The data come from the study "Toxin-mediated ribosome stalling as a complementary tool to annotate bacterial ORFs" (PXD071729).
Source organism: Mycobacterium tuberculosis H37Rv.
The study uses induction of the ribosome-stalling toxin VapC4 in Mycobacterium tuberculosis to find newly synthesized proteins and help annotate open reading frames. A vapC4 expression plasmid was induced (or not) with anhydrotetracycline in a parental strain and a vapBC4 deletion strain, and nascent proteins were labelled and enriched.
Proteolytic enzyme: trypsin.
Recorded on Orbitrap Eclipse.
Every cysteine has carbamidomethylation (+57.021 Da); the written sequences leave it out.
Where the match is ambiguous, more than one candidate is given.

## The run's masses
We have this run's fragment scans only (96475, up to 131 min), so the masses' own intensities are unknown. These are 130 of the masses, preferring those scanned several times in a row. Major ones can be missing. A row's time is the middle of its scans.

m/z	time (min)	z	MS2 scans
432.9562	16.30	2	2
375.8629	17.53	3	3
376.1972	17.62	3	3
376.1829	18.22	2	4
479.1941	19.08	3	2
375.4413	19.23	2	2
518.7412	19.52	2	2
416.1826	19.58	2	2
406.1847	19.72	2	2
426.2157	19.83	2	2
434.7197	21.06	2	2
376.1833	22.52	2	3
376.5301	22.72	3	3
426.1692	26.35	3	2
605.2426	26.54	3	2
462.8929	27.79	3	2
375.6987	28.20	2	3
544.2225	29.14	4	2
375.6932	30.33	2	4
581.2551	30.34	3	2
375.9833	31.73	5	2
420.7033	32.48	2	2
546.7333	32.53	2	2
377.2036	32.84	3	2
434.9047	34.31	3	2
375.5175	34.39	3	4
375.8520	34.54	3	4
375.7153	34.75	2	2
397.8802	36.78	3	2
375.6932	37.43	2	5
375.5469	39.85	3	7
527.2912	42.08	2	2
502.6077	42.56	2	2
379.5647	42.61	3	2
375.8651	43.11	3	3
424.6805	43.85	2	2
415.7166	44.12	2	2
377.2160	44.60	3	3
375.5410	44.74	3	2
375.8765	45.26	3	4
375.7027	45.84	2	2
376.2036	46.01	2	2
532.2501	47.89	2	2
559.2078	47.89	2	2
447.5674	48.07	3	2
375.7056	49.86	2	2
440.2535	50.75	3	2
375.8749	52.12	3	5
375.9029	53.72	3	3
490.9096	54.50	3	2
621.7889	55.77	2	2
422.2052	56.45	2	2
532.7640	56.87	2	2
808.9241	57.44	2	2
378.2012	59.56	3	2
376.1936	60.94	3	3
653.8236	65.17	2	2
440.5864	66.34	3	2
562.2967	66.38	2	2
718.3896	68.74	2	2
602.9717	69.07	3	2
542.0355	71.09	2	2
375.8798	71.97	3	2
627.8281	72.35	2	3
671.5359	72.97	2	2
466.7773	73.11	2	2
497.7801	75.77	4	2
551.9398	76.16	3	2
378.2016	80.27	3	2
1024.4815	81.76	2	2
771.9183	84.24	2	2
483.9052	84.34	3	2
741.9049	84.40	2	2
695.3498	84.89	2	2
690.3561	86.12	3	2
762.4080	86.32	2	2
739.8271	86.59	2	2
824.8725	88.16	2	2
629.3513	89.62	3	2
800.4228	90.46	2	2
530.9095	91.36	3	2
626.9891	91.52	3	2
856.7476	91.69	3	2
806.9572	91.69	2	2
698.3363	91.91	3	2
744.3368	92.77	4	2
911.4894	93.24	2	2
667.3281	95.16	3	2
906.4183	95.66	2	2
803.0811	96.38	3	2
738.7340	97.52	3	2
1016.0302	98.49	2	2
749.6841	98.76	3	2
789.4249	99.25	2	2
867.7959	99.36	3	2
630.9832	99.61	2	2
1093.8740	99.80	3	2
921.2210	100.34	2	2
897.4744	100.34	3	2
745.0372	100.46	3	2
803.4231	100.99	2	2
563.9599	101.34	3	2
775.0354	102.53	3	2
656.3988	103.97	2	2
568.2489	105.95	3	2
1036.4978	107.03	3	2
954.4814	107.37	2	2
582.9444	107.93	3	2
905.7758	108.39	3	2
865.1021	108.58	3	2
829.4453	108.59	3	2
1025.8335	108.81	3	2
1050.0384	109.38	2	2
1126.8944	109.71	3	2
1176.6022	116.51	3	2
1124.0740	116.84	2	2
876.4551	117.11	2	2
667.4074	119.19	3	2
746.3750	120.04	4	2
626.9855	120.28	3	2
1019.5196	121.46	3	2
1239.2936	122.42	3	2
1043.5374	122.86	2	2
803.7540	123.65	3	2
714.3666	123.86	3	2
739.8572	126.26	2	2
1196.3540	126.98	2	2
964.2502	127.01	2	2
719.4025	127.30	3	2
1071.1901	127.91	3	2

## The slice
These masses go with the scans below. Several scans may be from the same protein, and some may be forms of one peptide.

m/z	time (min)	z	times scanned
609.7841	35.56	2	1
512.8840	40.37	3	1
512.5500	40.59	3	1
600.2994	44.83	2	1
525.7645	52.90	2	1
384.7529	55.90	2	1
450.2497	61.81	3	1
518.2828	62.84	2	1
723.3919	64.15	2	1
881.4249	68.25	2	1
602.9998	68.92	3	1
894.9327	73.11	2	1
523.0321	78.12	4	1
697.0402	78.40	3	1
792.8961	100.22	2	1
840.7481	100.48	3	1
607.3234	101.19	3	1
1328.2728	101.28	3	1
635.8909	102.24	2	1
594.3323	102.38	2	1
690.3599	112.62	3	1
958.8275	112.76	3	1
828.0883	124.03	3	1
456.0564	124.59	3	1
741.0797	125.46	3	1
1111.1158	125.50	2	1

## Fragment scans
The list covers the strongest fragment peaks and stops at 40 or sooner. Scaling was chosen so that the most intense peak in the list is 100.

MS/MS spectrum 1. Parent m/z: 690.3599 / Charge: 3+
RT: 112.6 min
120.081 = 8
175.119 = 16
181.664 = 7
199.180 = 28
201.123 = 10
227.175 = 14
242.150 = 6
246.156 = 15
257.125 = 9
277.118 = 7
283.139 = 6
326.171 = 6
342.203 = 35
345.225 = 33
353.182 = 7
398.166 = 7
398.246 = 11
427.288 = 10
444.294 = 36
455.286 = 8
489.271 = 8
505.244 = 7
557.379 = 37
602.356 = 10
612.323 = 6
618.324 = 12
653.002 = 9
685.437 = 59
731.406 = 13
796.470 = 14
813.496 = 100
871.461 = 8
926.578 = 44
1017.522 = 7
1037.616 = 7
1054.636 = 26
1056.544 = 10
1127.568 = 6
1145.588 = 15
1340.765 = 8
Annotated peaks:
120.081 F immonium
175.119 y1+
326.171 b3+
612.323 y5+
1056.544 y9+
Rank 1: LPDADFAGLLTETIQHATR
Certainty: 0.60
Lower-ranked matches: none close
Source protein: ATPase BagA (bagA, P9WKX5), if the peptide is right
Apparently also in the isolation window: ILDIFEGTQQIQQLVVAR/3 at m/z 691.06, with b2+ 227.175, y2+ 246.156, b3+ 342.203, y3+ 345.225, y4+ 444.294, b4+ 455.286, y5+ 557.379, b5+ 602.356, y6+ 685.437, y7+ 813.496, y8+ 926.578, b9+ 1017.522, y9+ 1054.636, b10+ 1145.588, y12+ 1340.765

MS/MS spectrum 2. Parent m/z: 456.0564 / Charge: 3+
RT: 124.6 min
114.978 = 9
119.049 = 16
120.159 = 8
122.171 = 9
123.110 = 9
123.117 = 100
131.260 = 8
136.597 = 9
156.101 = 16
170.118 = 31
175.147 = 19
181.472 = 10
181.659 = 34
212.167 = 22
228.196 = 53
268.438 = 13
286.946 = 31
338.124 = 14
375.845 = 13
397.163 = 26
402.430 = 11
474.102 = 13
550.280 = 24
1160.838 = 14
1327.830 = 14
Annotated peaks: none
Rank 1: no peptide assigned

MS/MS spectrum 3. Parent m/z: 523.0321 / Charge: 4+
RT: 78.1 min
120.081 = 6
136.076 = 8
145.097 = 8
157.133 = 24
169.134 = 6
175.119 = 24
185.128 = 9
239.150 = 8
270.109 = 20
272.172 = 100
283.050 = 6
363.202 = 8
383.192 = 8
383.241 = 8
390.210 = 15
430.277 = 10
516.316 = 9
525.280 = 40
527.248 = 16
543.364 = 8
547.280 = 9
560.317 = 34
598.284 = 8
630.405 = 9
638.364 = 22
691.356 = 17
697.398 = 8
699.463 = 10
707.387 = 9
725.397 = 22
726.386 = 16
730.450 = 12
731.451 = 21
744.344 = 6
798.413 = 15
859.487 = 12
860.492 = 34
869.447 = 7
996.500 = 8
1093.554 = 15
Annotated peaks:
120.081 b2-NH3++
157.133 int LA-CO
175.119 y1+
185.128 int LA
239.150 b2-NH3+
270.109 int PGD
272.172 y2+
363.202 b7++
383.192 int PGDL
525.280 b5+
527.248 int PAKDD
638.364 b6+
697.398 a7+
707.387 b7-H2O+
725.397 b7+
726.386 y14++
798.413 y7+
869.447 y8+
Rank 1: VRPGDLSPGDLLAPAKDDPR
Certainty: 0.90
Lower-ranked matches: none close
Source protein: Uncharacterized protein Rv0877 (Rv0877, P9WKR3)

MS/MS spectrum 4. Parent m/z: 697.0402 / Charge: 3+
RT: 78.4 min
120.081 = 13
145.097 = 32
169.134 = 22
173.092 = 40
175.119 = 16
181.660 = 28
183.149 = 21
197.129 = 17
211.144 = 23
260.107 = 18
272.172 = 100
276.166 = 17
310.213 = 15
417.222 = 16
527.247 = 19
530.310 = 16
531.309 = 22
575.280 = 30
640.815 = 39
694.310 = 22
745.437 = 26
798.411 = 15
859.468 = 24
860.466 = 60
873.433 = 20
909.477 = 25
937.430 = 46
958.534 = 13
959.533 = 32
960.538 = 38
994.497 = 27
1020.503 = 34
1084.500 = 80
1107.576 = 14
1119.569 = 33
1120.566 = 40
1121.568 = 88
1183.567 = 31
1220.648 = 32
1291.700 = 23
Same neutral mass as scan 3, at another charge and at about the same time. Recurring here: that scan's y1+, y2+ and y7+.
Annotated peaks:
120.081 b2-NH3++
175.119 y1+
272.172 y2+
527.247 int PAKDD
798.411 y7+
909.477 b18++
994.497 b10+
1107.576 b11+
1291.700 b13+
Rank 1: VRPGDLSPGDLLAPAKDDPR
Certainty: 0.90
Lower-ranked matches: none close
Source protein: Uncharacterized protein Rv0877 (Rv0877, P9WKR3)
Apparently also in the isolation window: LPVFGSVAEAM[Oxidation]EK/2 at m/z 697.36, with b2+ 211.144, b3+ 310.213, y6+ 694.310, y9+ 937.430, y10+ 1084.500, y11+ 1183.567

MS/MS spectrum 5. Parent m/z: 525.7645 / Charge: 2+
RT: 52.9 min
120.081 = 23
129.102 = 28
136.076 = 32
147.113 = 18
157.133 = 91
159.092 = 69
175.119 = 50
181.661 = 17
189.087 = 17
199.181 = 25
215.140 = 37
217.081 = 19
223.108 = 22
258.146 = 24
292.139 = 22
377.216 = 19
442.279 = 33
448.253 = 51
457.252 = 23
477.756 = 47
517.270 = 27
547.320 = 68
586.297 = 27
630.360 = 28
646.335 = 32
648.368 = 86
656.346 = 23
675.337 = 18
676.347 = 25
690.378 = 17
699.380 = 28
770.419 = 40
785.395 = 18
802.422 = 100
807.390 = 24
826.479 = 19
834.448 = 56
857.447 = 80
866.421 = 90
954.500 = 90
Annotated peaks:
159.092 W immonium
175.119 y1+
189.087 a2+
217.081 b2+
377.216 y3+
448.253 y4+
547.320 y5+
630.360 y6-H2O+
648.368 y6+
834.448 y7+
Rank 1: TDWTVATTR
Certainty: 0.99
Lower-ranked matches: none close
Source protein: Probable peptidase (Rv0457c, O07178)

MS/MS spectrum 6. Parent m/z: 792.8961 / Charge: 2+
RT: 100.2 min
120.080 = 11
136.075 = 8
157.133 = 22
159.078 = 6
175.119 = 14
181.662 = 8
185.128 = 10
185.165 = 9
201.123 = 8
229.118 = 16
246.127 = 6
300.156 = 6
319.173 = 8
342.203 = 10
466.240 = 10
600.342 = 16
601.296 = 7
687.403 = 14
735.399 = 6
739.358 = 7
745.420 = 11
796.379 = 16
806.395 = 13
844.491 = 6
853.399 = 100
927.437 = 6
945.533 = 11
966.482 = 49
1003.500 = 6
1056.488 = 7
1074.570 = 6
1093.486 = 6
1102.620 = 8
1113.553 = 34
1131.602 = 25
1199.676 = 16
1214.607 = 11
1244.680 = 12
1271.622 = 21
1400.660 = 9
Annotated peaks:
120.080 F immonium
157.133 a2+
159.078 int GT
175.119 y1+
185.128 b2+
300.156 int LEG
319.173 y3+
466.240 y4+
601.296 b6-H2O+
739.358 y6+
796.379 y7+
853.399 y8+
966.482 y9+
1113.553 y10+
1214.607 y11+
1271.622 y12+
1400.660 y13+
Rank 1: ALEGTFLGGCIFSGR
Certainty: 0.99
Lower-ranked matches: none close
Source protein: KsdD-like steroid dehydrogenase Rv0785 (Rv0785, P71838) (or a close relative)
Apparently also in the isolation window: VEILGETVVLAATDR/2 at m/z 793.44, with b2+ 229.118, b3+ 342.203, y7+ 745.420, y8+ 844.491, y9+ 945.533, y11+ 1131.602, y12+ 1244.680

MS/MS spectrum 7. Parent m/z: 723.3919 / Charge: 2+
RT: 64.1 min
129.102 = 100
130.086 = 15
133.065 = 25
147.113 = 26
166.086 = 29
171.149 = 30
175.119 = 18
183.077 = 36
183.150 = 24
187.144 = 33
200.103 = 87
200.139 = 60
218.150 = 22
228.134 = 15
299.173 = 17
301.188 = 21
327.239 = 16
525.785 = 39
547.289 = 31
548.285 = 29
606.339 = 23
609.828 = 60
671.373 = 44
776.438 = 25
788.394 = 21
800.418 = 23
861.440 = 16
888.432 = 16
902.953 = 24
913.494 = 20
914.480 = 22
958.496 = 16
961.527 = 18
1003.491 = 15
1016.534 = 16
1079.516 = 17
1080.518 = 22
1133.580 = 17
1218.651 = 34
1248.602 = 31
Annotated peaks:
129.102 y1-H2O+
130.086 y1-NH3+
147.113 y1+
200.139 a2+
218.150 y2+
228.134 b2+
525.785 y9++
548.285 int PAHLE
609.828 y11++
671.373 y6+
800.418 y7+
913.494 y8+
1218.651 y11+
Rank 1: NIPAHLEPQDLAK
Certainty: 0.99
Lower-ranked matches: none close
Source protein: ATPase BagA (bagA, P9WKX5)
Apparently also in the isolation window: VVDGDGQAVGGAFVR/2 at m/z 723.87, with y1+ 175.119, y6+ 606.339, y8+ 776.438, y10+ 961.527, y13+ 1248.602

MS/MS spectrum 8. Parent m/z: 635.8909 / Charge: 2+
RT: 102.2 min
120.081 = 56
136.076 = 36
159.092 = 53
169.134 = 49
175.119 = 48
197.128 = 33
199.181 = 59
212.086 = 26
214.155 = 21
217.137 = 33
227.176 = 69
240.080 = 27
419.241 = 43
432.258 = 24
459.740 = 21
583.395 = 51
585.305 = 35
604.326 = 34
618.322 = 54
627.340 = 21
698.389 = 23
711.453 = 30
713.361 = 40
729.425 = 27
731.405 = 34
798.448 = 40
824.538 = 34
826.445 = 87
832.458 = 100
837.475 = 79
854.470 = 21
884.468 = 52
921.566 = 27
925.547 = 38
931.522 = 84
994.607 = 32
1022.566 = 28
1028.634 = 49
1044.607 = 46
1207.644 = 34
Annotated peaks:
175.119 y1+
199.181 a2+
227.176 b2+
432.258 y4+
618.322 y6+
731.405 y7+
832.458 y8+
931.522 y9+
1044.607 y10+
Rank 1: LLIVTLADVASR
Certainty: 0.99
Lower-ranked matches: none close
Source protein: Probable peptidase (Rv0457c, O07178)

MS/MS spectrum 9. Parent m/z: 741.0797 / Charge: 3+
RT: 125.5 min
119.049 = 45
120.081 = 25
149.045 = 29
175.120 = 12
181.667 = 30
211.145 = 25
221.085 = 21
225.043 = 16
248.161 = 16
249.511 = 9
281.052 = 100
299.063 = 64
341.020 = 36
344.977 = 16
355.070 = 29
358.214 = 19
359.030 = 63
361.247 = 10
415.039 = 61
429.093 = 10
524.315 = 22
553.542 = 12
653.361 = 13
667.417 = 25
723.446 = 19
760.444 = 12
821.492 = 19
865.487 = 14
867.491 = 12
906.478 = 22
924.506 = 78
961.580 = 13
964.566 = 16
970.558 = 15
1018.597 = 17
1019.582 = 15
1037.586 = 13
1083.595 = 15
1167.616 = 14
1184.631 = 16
Annotated peaks:
120.081 F immonium
211.145 b2+
248.161 y2+
358.214 int PLF
361.247 y3+
524.315 y4+
653.361 y5+
667.417 b6+
821.492 b8+
867.491 y7+
906.478 y8-H2O+
924.506 y8+
1019.582 y9-H2O+
1037.586 y9+
1083.595 b10+
1184.631 b11+
Rank 1: LPVPLFPGFDTLGTLEYITK
Certainty: 0.99
Lower-ranked matches: none close
Source protein: KsdD-like steroid dehydrogenase Rv0785 (Rv0785, P71838) (or a close relative)

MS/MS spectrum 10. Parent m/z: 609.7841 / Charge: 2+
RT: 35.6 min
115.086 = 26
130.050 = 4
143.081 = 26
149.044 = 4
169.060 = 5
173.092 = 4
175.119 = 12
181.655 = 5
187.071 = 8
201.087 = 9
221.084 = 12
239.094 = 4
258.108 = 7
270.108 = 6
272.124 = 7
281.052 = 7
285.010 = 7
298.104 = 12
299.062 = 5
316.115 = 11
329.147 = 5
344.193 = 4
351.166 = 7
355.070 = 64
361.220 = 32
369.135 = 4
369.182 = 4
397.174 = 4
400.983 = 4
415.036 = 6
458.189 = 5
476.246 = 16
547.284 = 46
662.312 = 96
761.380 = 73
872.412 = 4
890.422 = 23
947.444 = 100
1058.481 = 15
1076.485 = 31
Annotated peaks:
115.086 a2+
143.081 b2+
169.060 int EG-H2O
173.092 int AE-CO
175.119 y1+
187.071 int EG
201.087 int AE
258.108 int AEG
272.124 b3+
298.104 int EGE-H2O
316.115 int EGE
329.147 b4+
344.193 y3-NH3+
361.220 y3+
458.189 b5+
476.246 y4+
547.284 y5+
662.312 y6+
761.380 y7+
872.412 y8-H2O+
890.422 y8+
947.444 y9+
1058.481 y10-H2O+
1076.485 y10+
Rank 1: AAEGEVDADSVR
Certainty: 0.99
Lower-ranked matches: none close
Source protein: ATPase BagA (bagA, P9WKX5)

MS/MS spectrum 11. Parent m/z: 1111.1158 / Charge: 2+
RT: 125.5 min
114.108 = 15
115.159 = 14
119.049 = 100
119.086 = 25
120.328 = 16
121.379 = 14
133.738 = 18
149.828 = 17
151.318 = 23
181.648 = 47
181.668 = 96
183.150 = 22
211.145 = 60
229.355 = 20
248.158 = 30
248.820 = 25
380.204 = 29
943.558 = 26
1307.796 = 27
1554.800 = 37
Annotated peaks:
183.150 a2+
211.145 b2+
248.158 y2+
1554.800 y14+
Rank 1: LPVPLFPGFDTLGTLEYITK
Certainty: 0.60
Lower-ranked matches: none close
Source protein: KsdD-like steroid dehydrogenase Rv0785 (Rv0785, P71838) (or a close relative), if the peptide is right

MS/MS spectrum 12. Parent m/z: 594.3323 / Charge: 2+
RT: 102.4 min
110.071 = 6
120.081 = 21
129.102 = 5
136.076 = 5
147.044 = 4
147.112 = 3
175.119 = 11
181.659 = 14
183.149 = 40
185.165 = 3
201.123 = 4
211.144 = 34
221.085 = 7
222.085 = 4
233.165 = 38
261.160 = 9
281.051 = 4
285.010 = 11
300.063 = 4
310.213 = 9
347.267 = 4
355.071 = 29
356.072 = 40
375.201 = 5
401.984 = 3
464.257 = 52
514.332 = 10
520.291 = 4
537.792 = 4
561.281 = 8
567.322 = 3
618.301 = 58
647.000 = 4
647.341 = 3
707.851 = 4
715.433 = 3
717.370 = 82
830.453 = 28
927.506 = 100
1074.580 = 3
Annotated peaks:
120.081 F immonium
175.119 y1+
183.149 int PL-CO
211.144 int PL
233.165 a2+
261.160 b2+
310.213 int PLV
375.201 y3+
464.257 y8++
537.792 y9++
561.281 y4+
618.301 y5+
717.370 y6+
830.453 y7+
927.506 y8+
1074.580 y9+
Rank 1: IFPLVGWAER
Certainty: 0.99
Lower-ranked matches: none close
Source protein: KsdD-like steroid dehydrogenase Rv0785 (Rv0785, P71838) (or a close relative)

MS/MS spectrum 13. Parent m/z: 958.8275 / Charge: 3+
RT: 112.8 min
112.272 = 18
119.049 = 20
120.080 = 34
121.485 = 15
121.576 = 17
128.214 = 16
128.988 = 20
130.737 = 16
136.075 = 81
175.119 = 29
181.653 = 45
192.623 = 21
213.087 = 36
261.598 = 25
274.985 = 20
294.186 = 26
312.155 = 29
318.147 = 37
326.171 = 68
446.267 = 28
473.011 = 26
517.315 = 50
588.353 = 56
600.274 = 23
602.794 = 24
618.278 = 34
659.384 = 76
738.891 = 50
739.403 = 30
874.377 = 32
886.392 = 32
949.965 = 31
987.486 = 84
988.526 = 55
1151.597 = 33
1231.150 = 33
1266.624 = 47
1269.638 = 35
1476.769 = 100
Annotated peaks:
136.075 Y immonium
175.119 y1+
213.087 int PD
312.155 int PDV
326.171 int LPD
446.267 y4+
517.315 y5+
588.353 y6+
618.278 int PLDYE
659.384 y7+
738.891 y14++
987.486 b9+
988.526 y10+
1151.597 y11+
1266.624 y12+
1476.769 y14+
Rank 1: ELVAAM[Oxidation]NELPDVVPLDYETVAAAVTAR via the M+1 peak
Certainty: 0.90
Lower-ranked matches: none close
Source protein: KsdD-like steroid dehydrogenase Rv0785 (Rv0785, P71838) (or a close relative)

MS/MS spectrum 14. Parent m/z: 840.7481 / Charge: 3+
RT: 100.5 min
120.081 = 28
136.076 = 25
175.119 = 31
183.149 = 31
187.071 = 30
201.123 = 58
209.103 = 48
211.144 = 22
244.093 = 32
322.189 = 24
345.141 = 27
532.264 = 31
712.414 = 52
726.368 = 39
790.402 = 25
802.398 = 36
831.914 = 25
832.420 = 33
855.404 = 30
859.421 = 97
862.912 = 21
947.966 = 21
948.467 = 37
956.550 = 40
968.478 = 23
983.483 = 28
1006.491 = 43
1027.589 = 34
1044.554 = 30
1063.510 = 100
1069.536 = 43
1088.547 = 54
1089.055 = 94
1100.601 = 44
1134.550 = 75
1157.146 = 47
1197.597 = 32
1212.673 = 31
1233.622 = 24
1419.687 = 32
Annotated peaks:
120.081 F immonium
136.076 Y immonium
175.119 y1+
183.149 int PL-CO
187.071 b2+
211.144 int PL
244.093 b3+
345.141 b4+
532.264 y4+
802.398 y8+
859.421 y9+
862.912 y18++
947.966 y20++
948.467 y20++ isotope
983.483 y21++
1006.491 y10+
1063.510 y11+
1088.547 y23++
1089.055 y23++ isotope
1134.550 y12+
1233.622 y13+
1419.687 y15+
Rank 1: ADGTPLAGLYAAGEVAGFGGGGVHGYR
Certainty: 0.99
Lower-ranked matches: none close
Source protein: KsdD-like steroid dehydrogenase Rv0785 (Rv0785, P71838) (or a close relative)

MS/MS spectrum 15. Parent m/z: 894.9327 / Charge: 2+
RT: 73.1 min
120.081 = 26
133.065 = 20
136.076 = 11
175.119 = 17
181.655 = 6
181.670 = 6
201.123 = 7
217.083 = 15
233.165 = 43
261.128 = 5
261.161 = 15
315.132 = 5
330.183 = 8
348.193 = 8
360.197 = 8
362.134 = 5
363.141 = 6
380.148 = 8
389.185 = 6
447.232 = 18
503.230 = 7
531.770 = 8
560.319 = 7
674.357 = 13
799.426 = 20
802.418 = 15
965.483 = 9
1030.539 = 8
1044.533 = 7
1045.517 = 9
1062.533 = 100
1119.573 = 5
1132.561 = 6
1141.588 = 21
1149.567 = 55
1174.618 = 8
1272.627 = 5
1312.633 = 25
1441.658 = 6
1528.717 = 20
Annotated peaks:
120.081 F immonium
136.076 Y immonium
175.119 y1+
201.123 int IS
217.083 int SE
233.165 a2+
261.161 b2+
330.183 b3-H2O+
348.193 b3+
360.197 y3+
362.134 int SEY-H2O
380.148 int SEY
389.185 int PYQ
447.232 y4+
531.770 y9++
560.319 y5+
674.357 y6+
802.418 y7+
965.483 y8+
1044.533 y9-H2O+
1045.517 y9-NH3+
1062.533 y9+
1149.567 y10+
1312.633 y11+
1441.658 y12+
1528.717 y13+
Rank 1: FISEYSPYQNISANR
Certainty: 0.99
Lower-ranked matches: none close
Source protein: Probable peptidase (Rv0457c, O07178)

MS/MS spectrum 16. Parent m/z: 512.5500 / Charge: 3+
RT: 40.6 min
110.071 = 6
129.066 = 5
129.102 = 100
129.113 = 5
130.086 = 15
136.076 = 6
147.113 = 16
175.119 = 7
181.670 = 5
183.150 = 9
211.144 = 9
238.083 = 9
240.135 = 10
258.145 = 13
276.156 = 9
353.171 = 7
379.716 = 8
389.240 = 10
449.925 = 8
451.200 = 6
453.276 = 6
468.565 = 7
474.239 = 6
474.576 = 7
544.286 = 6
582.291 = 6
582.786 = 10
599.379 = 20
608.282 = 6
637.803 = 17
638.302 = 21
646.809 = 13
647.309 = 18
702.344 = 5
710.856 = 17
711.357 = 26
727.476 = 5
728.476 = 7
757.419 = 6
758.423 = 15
Annotated peaks:
110.071 H immonium
129.113 R immonium
136.076 Y immonium
175.119 y1+
353.171 y7++
544.286 y6-CH4SO+
608.282 y6+
Rank 1: WHDGDYGPGSAM[Oxidation]AR
Certainty: 0.60
Lower-ranked matches: none close
Source protein: Uncharacterized protein Rv0877 (Rv0877, P9WKR3), if the peptide is right

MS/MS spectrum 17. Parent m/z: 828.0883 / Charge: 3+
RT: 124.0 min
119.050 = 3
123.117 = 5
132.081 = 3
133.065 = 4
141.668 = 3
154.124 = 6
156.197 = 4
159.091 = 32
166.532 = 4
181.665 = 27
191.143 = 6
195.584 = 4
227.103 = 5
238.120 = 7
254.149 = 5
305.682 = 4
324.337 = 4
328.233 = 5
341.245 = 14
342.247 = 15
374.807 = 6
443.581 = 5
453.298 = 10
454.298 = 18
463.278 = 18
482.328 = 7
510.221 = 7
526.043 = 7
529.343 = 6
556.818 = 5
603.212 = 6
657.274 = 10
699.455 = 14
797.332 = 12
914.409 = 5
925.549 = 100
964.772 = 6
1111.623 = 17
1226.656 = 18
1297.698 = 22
Annotated peaks:
159.091 W immonium
227.103 int PE
463.278 y9++
510.221 b5-H2O+
529.343 y5+
657.274 b6+
699.455 y7+
797.332 b8-H2O+
914.409 b9+
925.549 y9+
1111.623 y10+
1226.656 y11+
1297.698 y12+
Rank 1: [Acetyl]-TGPTEESAVATVADWPEGLAAVLR
Certainty: 0.90
Lower-ranked matches: none close
Source protein: Uncharacterized protein Rv0877 (Rv0877, P9WKR3)

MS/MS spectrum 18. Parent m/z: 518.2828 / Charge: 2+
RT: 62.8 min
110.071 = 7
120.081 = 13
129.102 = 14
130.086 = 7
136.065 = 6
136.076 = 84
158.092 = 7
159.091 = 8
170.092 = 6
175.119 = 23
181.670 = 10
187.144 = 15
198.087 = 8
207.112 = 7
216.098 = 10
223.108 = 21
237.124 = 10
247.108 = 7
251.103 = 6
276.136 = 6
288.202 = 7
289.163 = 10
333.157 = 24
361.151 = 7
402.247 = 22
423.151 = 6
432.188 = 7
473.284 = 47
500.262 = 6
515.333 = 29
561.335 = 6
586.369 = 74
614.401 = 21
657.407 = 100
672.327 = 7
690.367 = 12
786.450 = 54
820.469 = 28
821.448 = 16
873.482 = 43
Annotated peaks:
136.076 Y immonium
158.092 y1-NH3+
175.119 y1+
198.087 b3-H2O+
216.098 b3+
288.202 y2+
361.151 b4-H2O+
402.247 y3+
432.188 b5-H2O+
473.284 y4+
586.369 y5+
657.407 y6+
820.469 y7+
Rank 1: GGTYALANIR
Certainty: 0.99
Lower-ranked matches: none close
Source protein: Probable peptidase (Rv0457c, O07178)
Apparently also in the isolation window: YSGDVLLGGR/2 at m/z 518.78, with b2+ 251.103, y3+ 289.163, b4+ 423.151, y5+ 515.333, y6+ 614.401, y8+ 786.450, y9+ 873.482

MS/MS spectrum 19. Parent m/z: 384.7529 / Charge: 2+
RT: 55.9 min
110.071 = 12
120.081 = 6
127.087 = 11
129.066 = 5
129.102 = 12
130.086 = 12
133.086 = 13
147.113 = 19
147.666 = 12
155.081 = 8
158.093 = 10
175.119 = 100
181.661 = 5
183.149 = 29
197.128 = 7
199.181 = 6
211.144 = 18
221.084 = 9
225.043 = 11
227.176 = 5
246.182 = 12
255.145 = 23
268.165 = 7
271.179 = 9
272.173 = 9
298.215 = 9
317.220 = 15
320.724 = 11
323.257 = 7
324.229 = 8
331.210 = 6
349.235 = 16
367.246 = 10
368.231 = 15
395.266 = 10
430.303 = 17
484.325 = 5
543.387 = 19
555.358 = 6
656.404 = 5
Annotated peaks:
129.066 b2+
129.102 y1-H2O+
130.086 y1-NH3+
147.113 y1+
246.182 y2+
268.165 int GPL
298.215 int LIA
317.220 y3+
320.724 y6++
324.229 int PLI
349.235 y7++
395.266 int PLIA
430.303 y4+
543.387 y5+
Rank 1: AGPLIAVK
Certainty: 0.99
Lower-ranked matches: none close
Source protein: KsdD-like steroid dehydrogenase Rv0785 (Rv0785, P71838) (or a close relative)

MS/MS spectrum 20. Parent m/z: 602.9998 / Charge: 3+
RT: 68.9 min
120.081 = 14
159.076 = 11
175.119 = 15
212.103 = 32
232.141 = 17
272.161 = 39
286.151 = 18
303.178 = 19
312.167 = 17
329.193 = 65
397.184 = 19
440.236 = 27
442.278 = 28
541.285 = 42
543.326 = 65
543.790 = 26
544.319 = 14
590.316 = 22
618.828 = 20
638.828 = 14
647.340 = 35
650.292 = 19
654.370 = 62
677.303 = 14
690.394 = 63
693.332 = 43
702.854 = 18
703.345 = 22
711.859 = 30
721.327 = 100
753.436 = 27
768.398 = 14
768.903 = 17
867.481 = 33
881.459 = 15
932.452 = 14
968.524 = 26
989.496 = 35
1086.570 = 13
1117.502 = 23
Annotated peaks:
159.076 b2+
175.119 y1+
212.103 b3-H2O+
881.459 y8+
Rank 1: ASAVIVASGGIGGNHELVR
Certainty: 0.60
Lower-ranked matches: none close
Source protein: KsdD-like steroid dehydrogenase Rv0785 (Rv0785, P71838) (or a close relative), if the peptide is right
Apparently also in the isolation window: DRNYTAPGGGQFTLPGR/3 at m/z 602.97, with y2+ 232.141, y3+ 329.193, y4+ 442.278, y5+ 543.326, b5+ 650.292, y6+ 690.394, b6+ 721.327, y11+ 1086.570, b11+ 1117.502

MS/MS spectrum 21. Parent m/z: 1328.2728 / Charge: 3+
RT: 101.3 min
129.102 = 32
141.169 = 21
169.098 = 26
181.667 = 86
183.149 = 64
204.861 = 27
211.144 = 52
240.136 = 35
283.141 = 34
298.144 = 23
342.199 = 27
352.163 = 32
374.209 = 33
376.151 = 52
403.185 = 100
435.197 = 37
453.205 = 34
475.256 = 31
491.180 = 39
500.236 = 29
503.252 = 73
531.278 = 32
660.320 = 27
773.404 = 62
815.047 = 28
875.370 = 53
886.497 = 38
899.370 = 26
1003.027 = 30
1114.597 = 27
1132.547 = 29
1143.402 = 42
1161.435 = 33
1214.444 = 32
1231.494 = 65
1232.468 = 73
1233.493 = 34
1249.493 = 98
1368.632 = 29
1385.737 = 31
Annotated peaks:
240.136 int APA
283.141 int PAGG
374.209 int PIY
376.151 int PYD
403.185 y4+
475.256 int TPIY
491.180 b4-H2O+
503.252 int PIYE
531.278 y5+
660.320 y6+
773.404 y7+
886.497 y8+
1114.597 y10+
1161.435 b11-NH3+
1231.494 b12-H2O+
1232.468 b12-NH3+
1249.493 b12+
1385.737 y13+
Rank 1: QYGCGAHSDTTAPAGGSTPIYEPYDDGVLDIIEKPAES via the M+1 peak
Certainty: 0.60
Lower-ranked matches: none close
Source protein: Uncharacterized protein Rv0877 (Rv0877, P9WKR3), if the peptide is right

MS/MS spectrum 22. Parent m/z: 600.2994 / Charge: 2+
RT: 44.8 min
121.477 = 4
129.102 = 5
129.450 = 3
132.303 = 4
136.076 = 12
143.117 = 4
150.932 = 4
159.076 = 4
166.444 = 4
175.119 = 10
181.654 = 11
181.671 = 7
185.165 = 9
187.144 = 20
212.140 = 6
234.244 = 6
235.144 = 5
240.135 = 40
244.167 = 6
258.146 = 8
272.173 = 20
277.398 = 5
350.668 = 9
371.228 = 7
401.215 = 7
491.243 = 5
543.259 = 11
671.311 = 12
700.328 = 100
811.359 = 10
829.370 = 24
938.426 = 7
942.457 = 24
Annotated peaks:
159.076 b2+
175.119 y1+
240.135 b3-H2O+
258.146 b3+
272.173 y2+
350.668 y6++
371.228 b4+
401.215 y3+
700.328 y6+
811.359 y7-H2O+
829.370 y7+
942.457 y8+
Rank 1: GTVLEPSDEPR
Certainty: 0.99
Lower-ranked matches: none close
Source protein: KsdD-like steroid dehydrogenase Rv0785 (Rv0785, P71838) (or a close relative)

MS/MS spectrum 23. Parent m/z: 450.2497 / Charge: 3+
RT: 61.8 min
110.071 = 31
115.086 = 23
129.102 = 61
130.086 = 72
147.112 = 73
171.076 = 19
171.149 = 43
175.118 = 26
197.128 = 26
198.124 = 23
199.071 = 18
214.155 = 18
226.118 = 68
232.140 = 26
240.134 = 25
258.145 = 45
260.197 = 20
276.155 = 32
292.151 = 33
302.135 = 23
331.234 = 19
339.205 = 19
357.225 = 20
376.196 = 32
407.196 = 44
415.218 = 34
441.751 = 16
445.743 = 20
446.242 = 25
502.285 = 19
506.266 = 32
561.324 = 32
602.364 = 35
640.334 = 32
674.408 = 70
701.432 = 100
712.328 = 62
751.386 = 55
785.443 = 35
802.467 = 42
Annotated peaks:
110.071 H immonium
175.118 y1+
214.155 a2+
232.140 y2+
292.151 y5++
376.196 y7++
751.386 y7+
Rank 1: QLLSGVPAHVDGR
Certainty: 0.90
Lower-ranked matches: none close
Source protein: KsdD-like steroid dehydrogenase Rv0785 (Rv0785, P71838) (or a close relative)

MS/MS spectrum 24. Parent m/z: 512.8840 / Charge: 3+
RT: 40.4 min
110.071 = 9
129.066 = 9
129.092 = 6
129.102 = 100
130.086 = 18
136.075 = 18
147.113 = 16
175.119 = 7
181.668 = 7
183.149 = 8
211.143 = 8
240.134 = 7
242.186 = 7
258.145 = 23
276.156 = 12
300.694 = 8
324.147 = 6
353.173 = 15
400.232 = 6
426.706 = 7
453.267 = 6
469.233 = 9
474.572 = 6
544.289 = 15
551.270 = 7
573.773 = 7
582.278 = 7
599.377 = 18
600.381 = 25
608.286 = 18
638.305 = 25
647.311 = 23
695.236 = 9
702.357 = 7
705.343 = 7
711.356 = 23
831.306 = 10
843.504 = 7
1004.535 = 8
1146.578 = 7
Annotated peaks:
110.071 H immonium
136.075 Y immonium
175.119 y1+
324.147 b2+
353.173 y7++
400.232 y4-CH4SO+
544.289 y6-CH4SO+
551.270 y5+
608.286 y6+
705.343 y7+
831.306 b7+
Rank 1: WHDGDYGPGSAM[Oxidation]AR via the M+1 peak
Certainty: 0.85
Lower-ranked matches: none close
Source protein: Uncharacterized protein Rv0877 (Rv0877, P9WKR3)

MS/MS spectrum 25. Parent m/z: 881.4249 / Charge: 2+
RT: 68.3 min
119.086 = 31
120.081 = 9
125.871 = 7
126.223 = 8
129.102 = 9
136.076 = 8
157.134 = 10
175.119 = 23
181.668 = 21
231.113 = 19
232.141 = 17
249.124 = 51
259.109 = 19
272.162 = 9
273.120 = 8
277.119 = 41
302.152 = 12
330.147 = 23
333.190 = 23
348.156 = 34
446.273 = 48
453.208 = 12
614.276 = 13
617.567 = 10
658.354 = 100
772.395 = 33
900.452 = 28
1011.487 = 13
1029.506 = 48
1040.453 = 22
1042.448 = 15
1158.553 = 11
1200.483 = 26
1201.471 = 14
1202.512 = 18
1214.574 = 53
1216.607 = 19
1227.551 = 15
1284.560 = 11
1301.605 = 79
Annotated peaks:
120.081 F immonium
175.119 y1+
232.141 y2+
249.124 a2+
259.109 b2-H2O+
272.162 int ALS
273.120 int SGQ
277.119 b2+
330.147 b3-H2O+
333.190 y3+
348.156 b3+
446.273 y4+
658.354 y6+
772.395 y7+
900.452 y8+
1011.487 y9-H2O+
1029.506 y9+
1214.574 y11+
1301.605 y12+
Rank 1: EFALSGQEQNPDLTGR
Certainty: 0.99
Lower-ranked matches: none close
Source protein: KsdD-like steroid dehydrogenase Rv0785 (Rv0785, P71838) (or a close relative)

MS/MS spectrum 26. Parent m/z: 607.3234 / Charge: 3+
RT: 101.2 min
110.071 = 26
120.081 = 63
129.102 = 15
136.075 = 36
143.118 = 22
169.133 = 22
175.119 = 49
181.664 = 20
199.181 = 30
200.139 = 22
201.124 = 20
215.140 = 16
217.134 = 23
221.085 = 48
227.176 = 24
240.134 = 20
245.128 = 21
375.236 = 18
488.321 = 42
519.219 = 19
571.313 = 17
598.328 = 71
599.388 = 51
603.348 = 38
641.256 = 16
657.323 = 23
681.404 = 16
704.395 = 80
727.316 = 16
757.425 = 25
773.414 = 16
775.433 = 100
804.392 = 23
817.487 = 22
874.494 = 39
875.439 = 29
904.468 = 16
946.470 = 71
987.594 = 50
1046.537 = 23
Annotated peaks:
120.081 F immonium
175.119 y1+
201.124 int VT
375.236 y3+
488.321 y4+
603.348 y5+
657.323 b6+
704.395 y6+
757.425 y7-H2O+
775.433 y7+
804.392 b7+
874.494 y8+
875.439 b8+
946.470 b9+
Rank 1: DKVAQDFAAVATDLVTR
Certainty: 0.99
Lower-ranked matches: none close
Source protein: Probable peptidase (Rv0457c, O07178)

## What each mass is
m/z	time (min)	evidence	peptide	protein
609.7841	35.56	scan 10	AAEGEVDADSVR	bagA
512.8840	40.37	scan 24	WHDGDYGPGSAM[Oxidation]AR via the M+1 peak	Rv0877
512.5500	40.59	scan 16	WHDGDYGPGSAM[Oxidation]AR (uncertain)	Rv0877, if the peptide is right
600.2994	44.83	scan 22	GTVLEPSDEPR	Rv0785 (or a close relative)
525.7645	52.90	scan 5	TDWTVATTR	Probable peptidase (O07178)
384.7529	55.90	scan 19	AGPLIAVK	Rv0785 (or a close relative)
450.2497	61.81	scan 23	QLLSGVPAHVDGR	Rv0785 (or a close relative)
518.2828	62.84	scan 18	GGTYALANIR	Probable peptidase (O07178)
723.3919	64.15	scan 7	NIPAHLEPQDLAK	bagA
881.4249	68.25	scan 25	EFALSGQEQNPDLTGR	Rv0785 (or a close relative)
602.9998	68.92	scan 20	ASAVIVASGGIGGNHELVR (uncertain)	Rv0785 (or a close relative), if the peptide is right
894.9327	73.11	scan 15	FISEYSPYQNISANR	Probable peptidase (O07178)
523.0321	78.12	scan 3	VRPGDLSPGDLLAPAKDDPR	Rv0877
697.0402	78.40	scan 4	VRPGDLSPGDLLAPAKDDPR	Rv0877
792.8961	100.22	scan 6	ALEGTFLGGCIFSGR	Rv0785 (or a close relative)
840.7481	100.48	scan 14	ADGTPLAGLYAAGEVAGFGGGGVHGYR	Rv0785 (or a close relative)
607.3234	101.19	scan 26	DKVAQDFAAVATDLVTR	Probable peptidase (O07178)
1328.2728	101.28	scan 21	QYGCGAHSDTTAPAGGSTPIYEPYDDGVLDIIEKPAES via the M+1 peak (uncertain)	Rv0877, if the peptide is right
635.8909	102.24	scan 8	LLIVTLADVASR	Probable peptidase (O07178)
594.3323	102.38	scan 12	IFPLVGWAER	Rv0785 (or a close relative)
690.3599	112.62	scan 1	LPDADFAGLLTETIQHATR (uncertain)	bagA, if the peptide is right
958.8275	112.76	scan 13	ELVAAM[Oxidation]NELPDVVPLDYETVAAAVTAR via the M+1 peak	Rv0785 (or a close relative)
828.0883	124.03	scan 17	[Acetyl]-TGPTEESAVATVADWPEGLAAVLR	Rv0877
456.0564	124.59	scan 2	no label	-
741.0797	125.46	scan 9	LPVPLFPGFDTLGTLEYITK	Rv0785 (or a close relative)
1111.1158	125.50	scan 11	LPVPLFPGFDTLGTLEYITK (uncertain)	Rv0785 (or a close relative), if the peptide is right

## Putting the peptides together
- Scans 3, 4, 17 and 24: 3 peptides of Uncharacterized protein Rv0877 (Rv0877, P9WKR3). These scans cover residues 2-25, 113-132 and 172-185 of its 262 residues. Scans 16 and 21 may belong here too.
- Scans 5, 8, 15, 18 and 26: 5 peptides of Probable peptidase (Rv0457c, O07178). These scans cover residues 281-289, 332-343, 474-483, 502-518 and 588-602 of its 673 residues.
- Scans 6, 9, 12, 13, 14, 19, 22, 23 and 25: 9 peptides of KsdD-like steroid dehydrogenase Rv0785 (Rv0785, P71838). These scans cover residues 133-142, 204-214, 261-273, 328-347, 365-380, 416-442, 484-491 and 514-555 of its 566 residues. Each could also come from a close relative. Scans 11 and 20 may belong here too.
- Scans 7 and 10: 2 peptides of ATPase BagA (bagA, P9WKX5). These scans cover residues 242-266 of its 340 residues. Scan 1 may belong here too.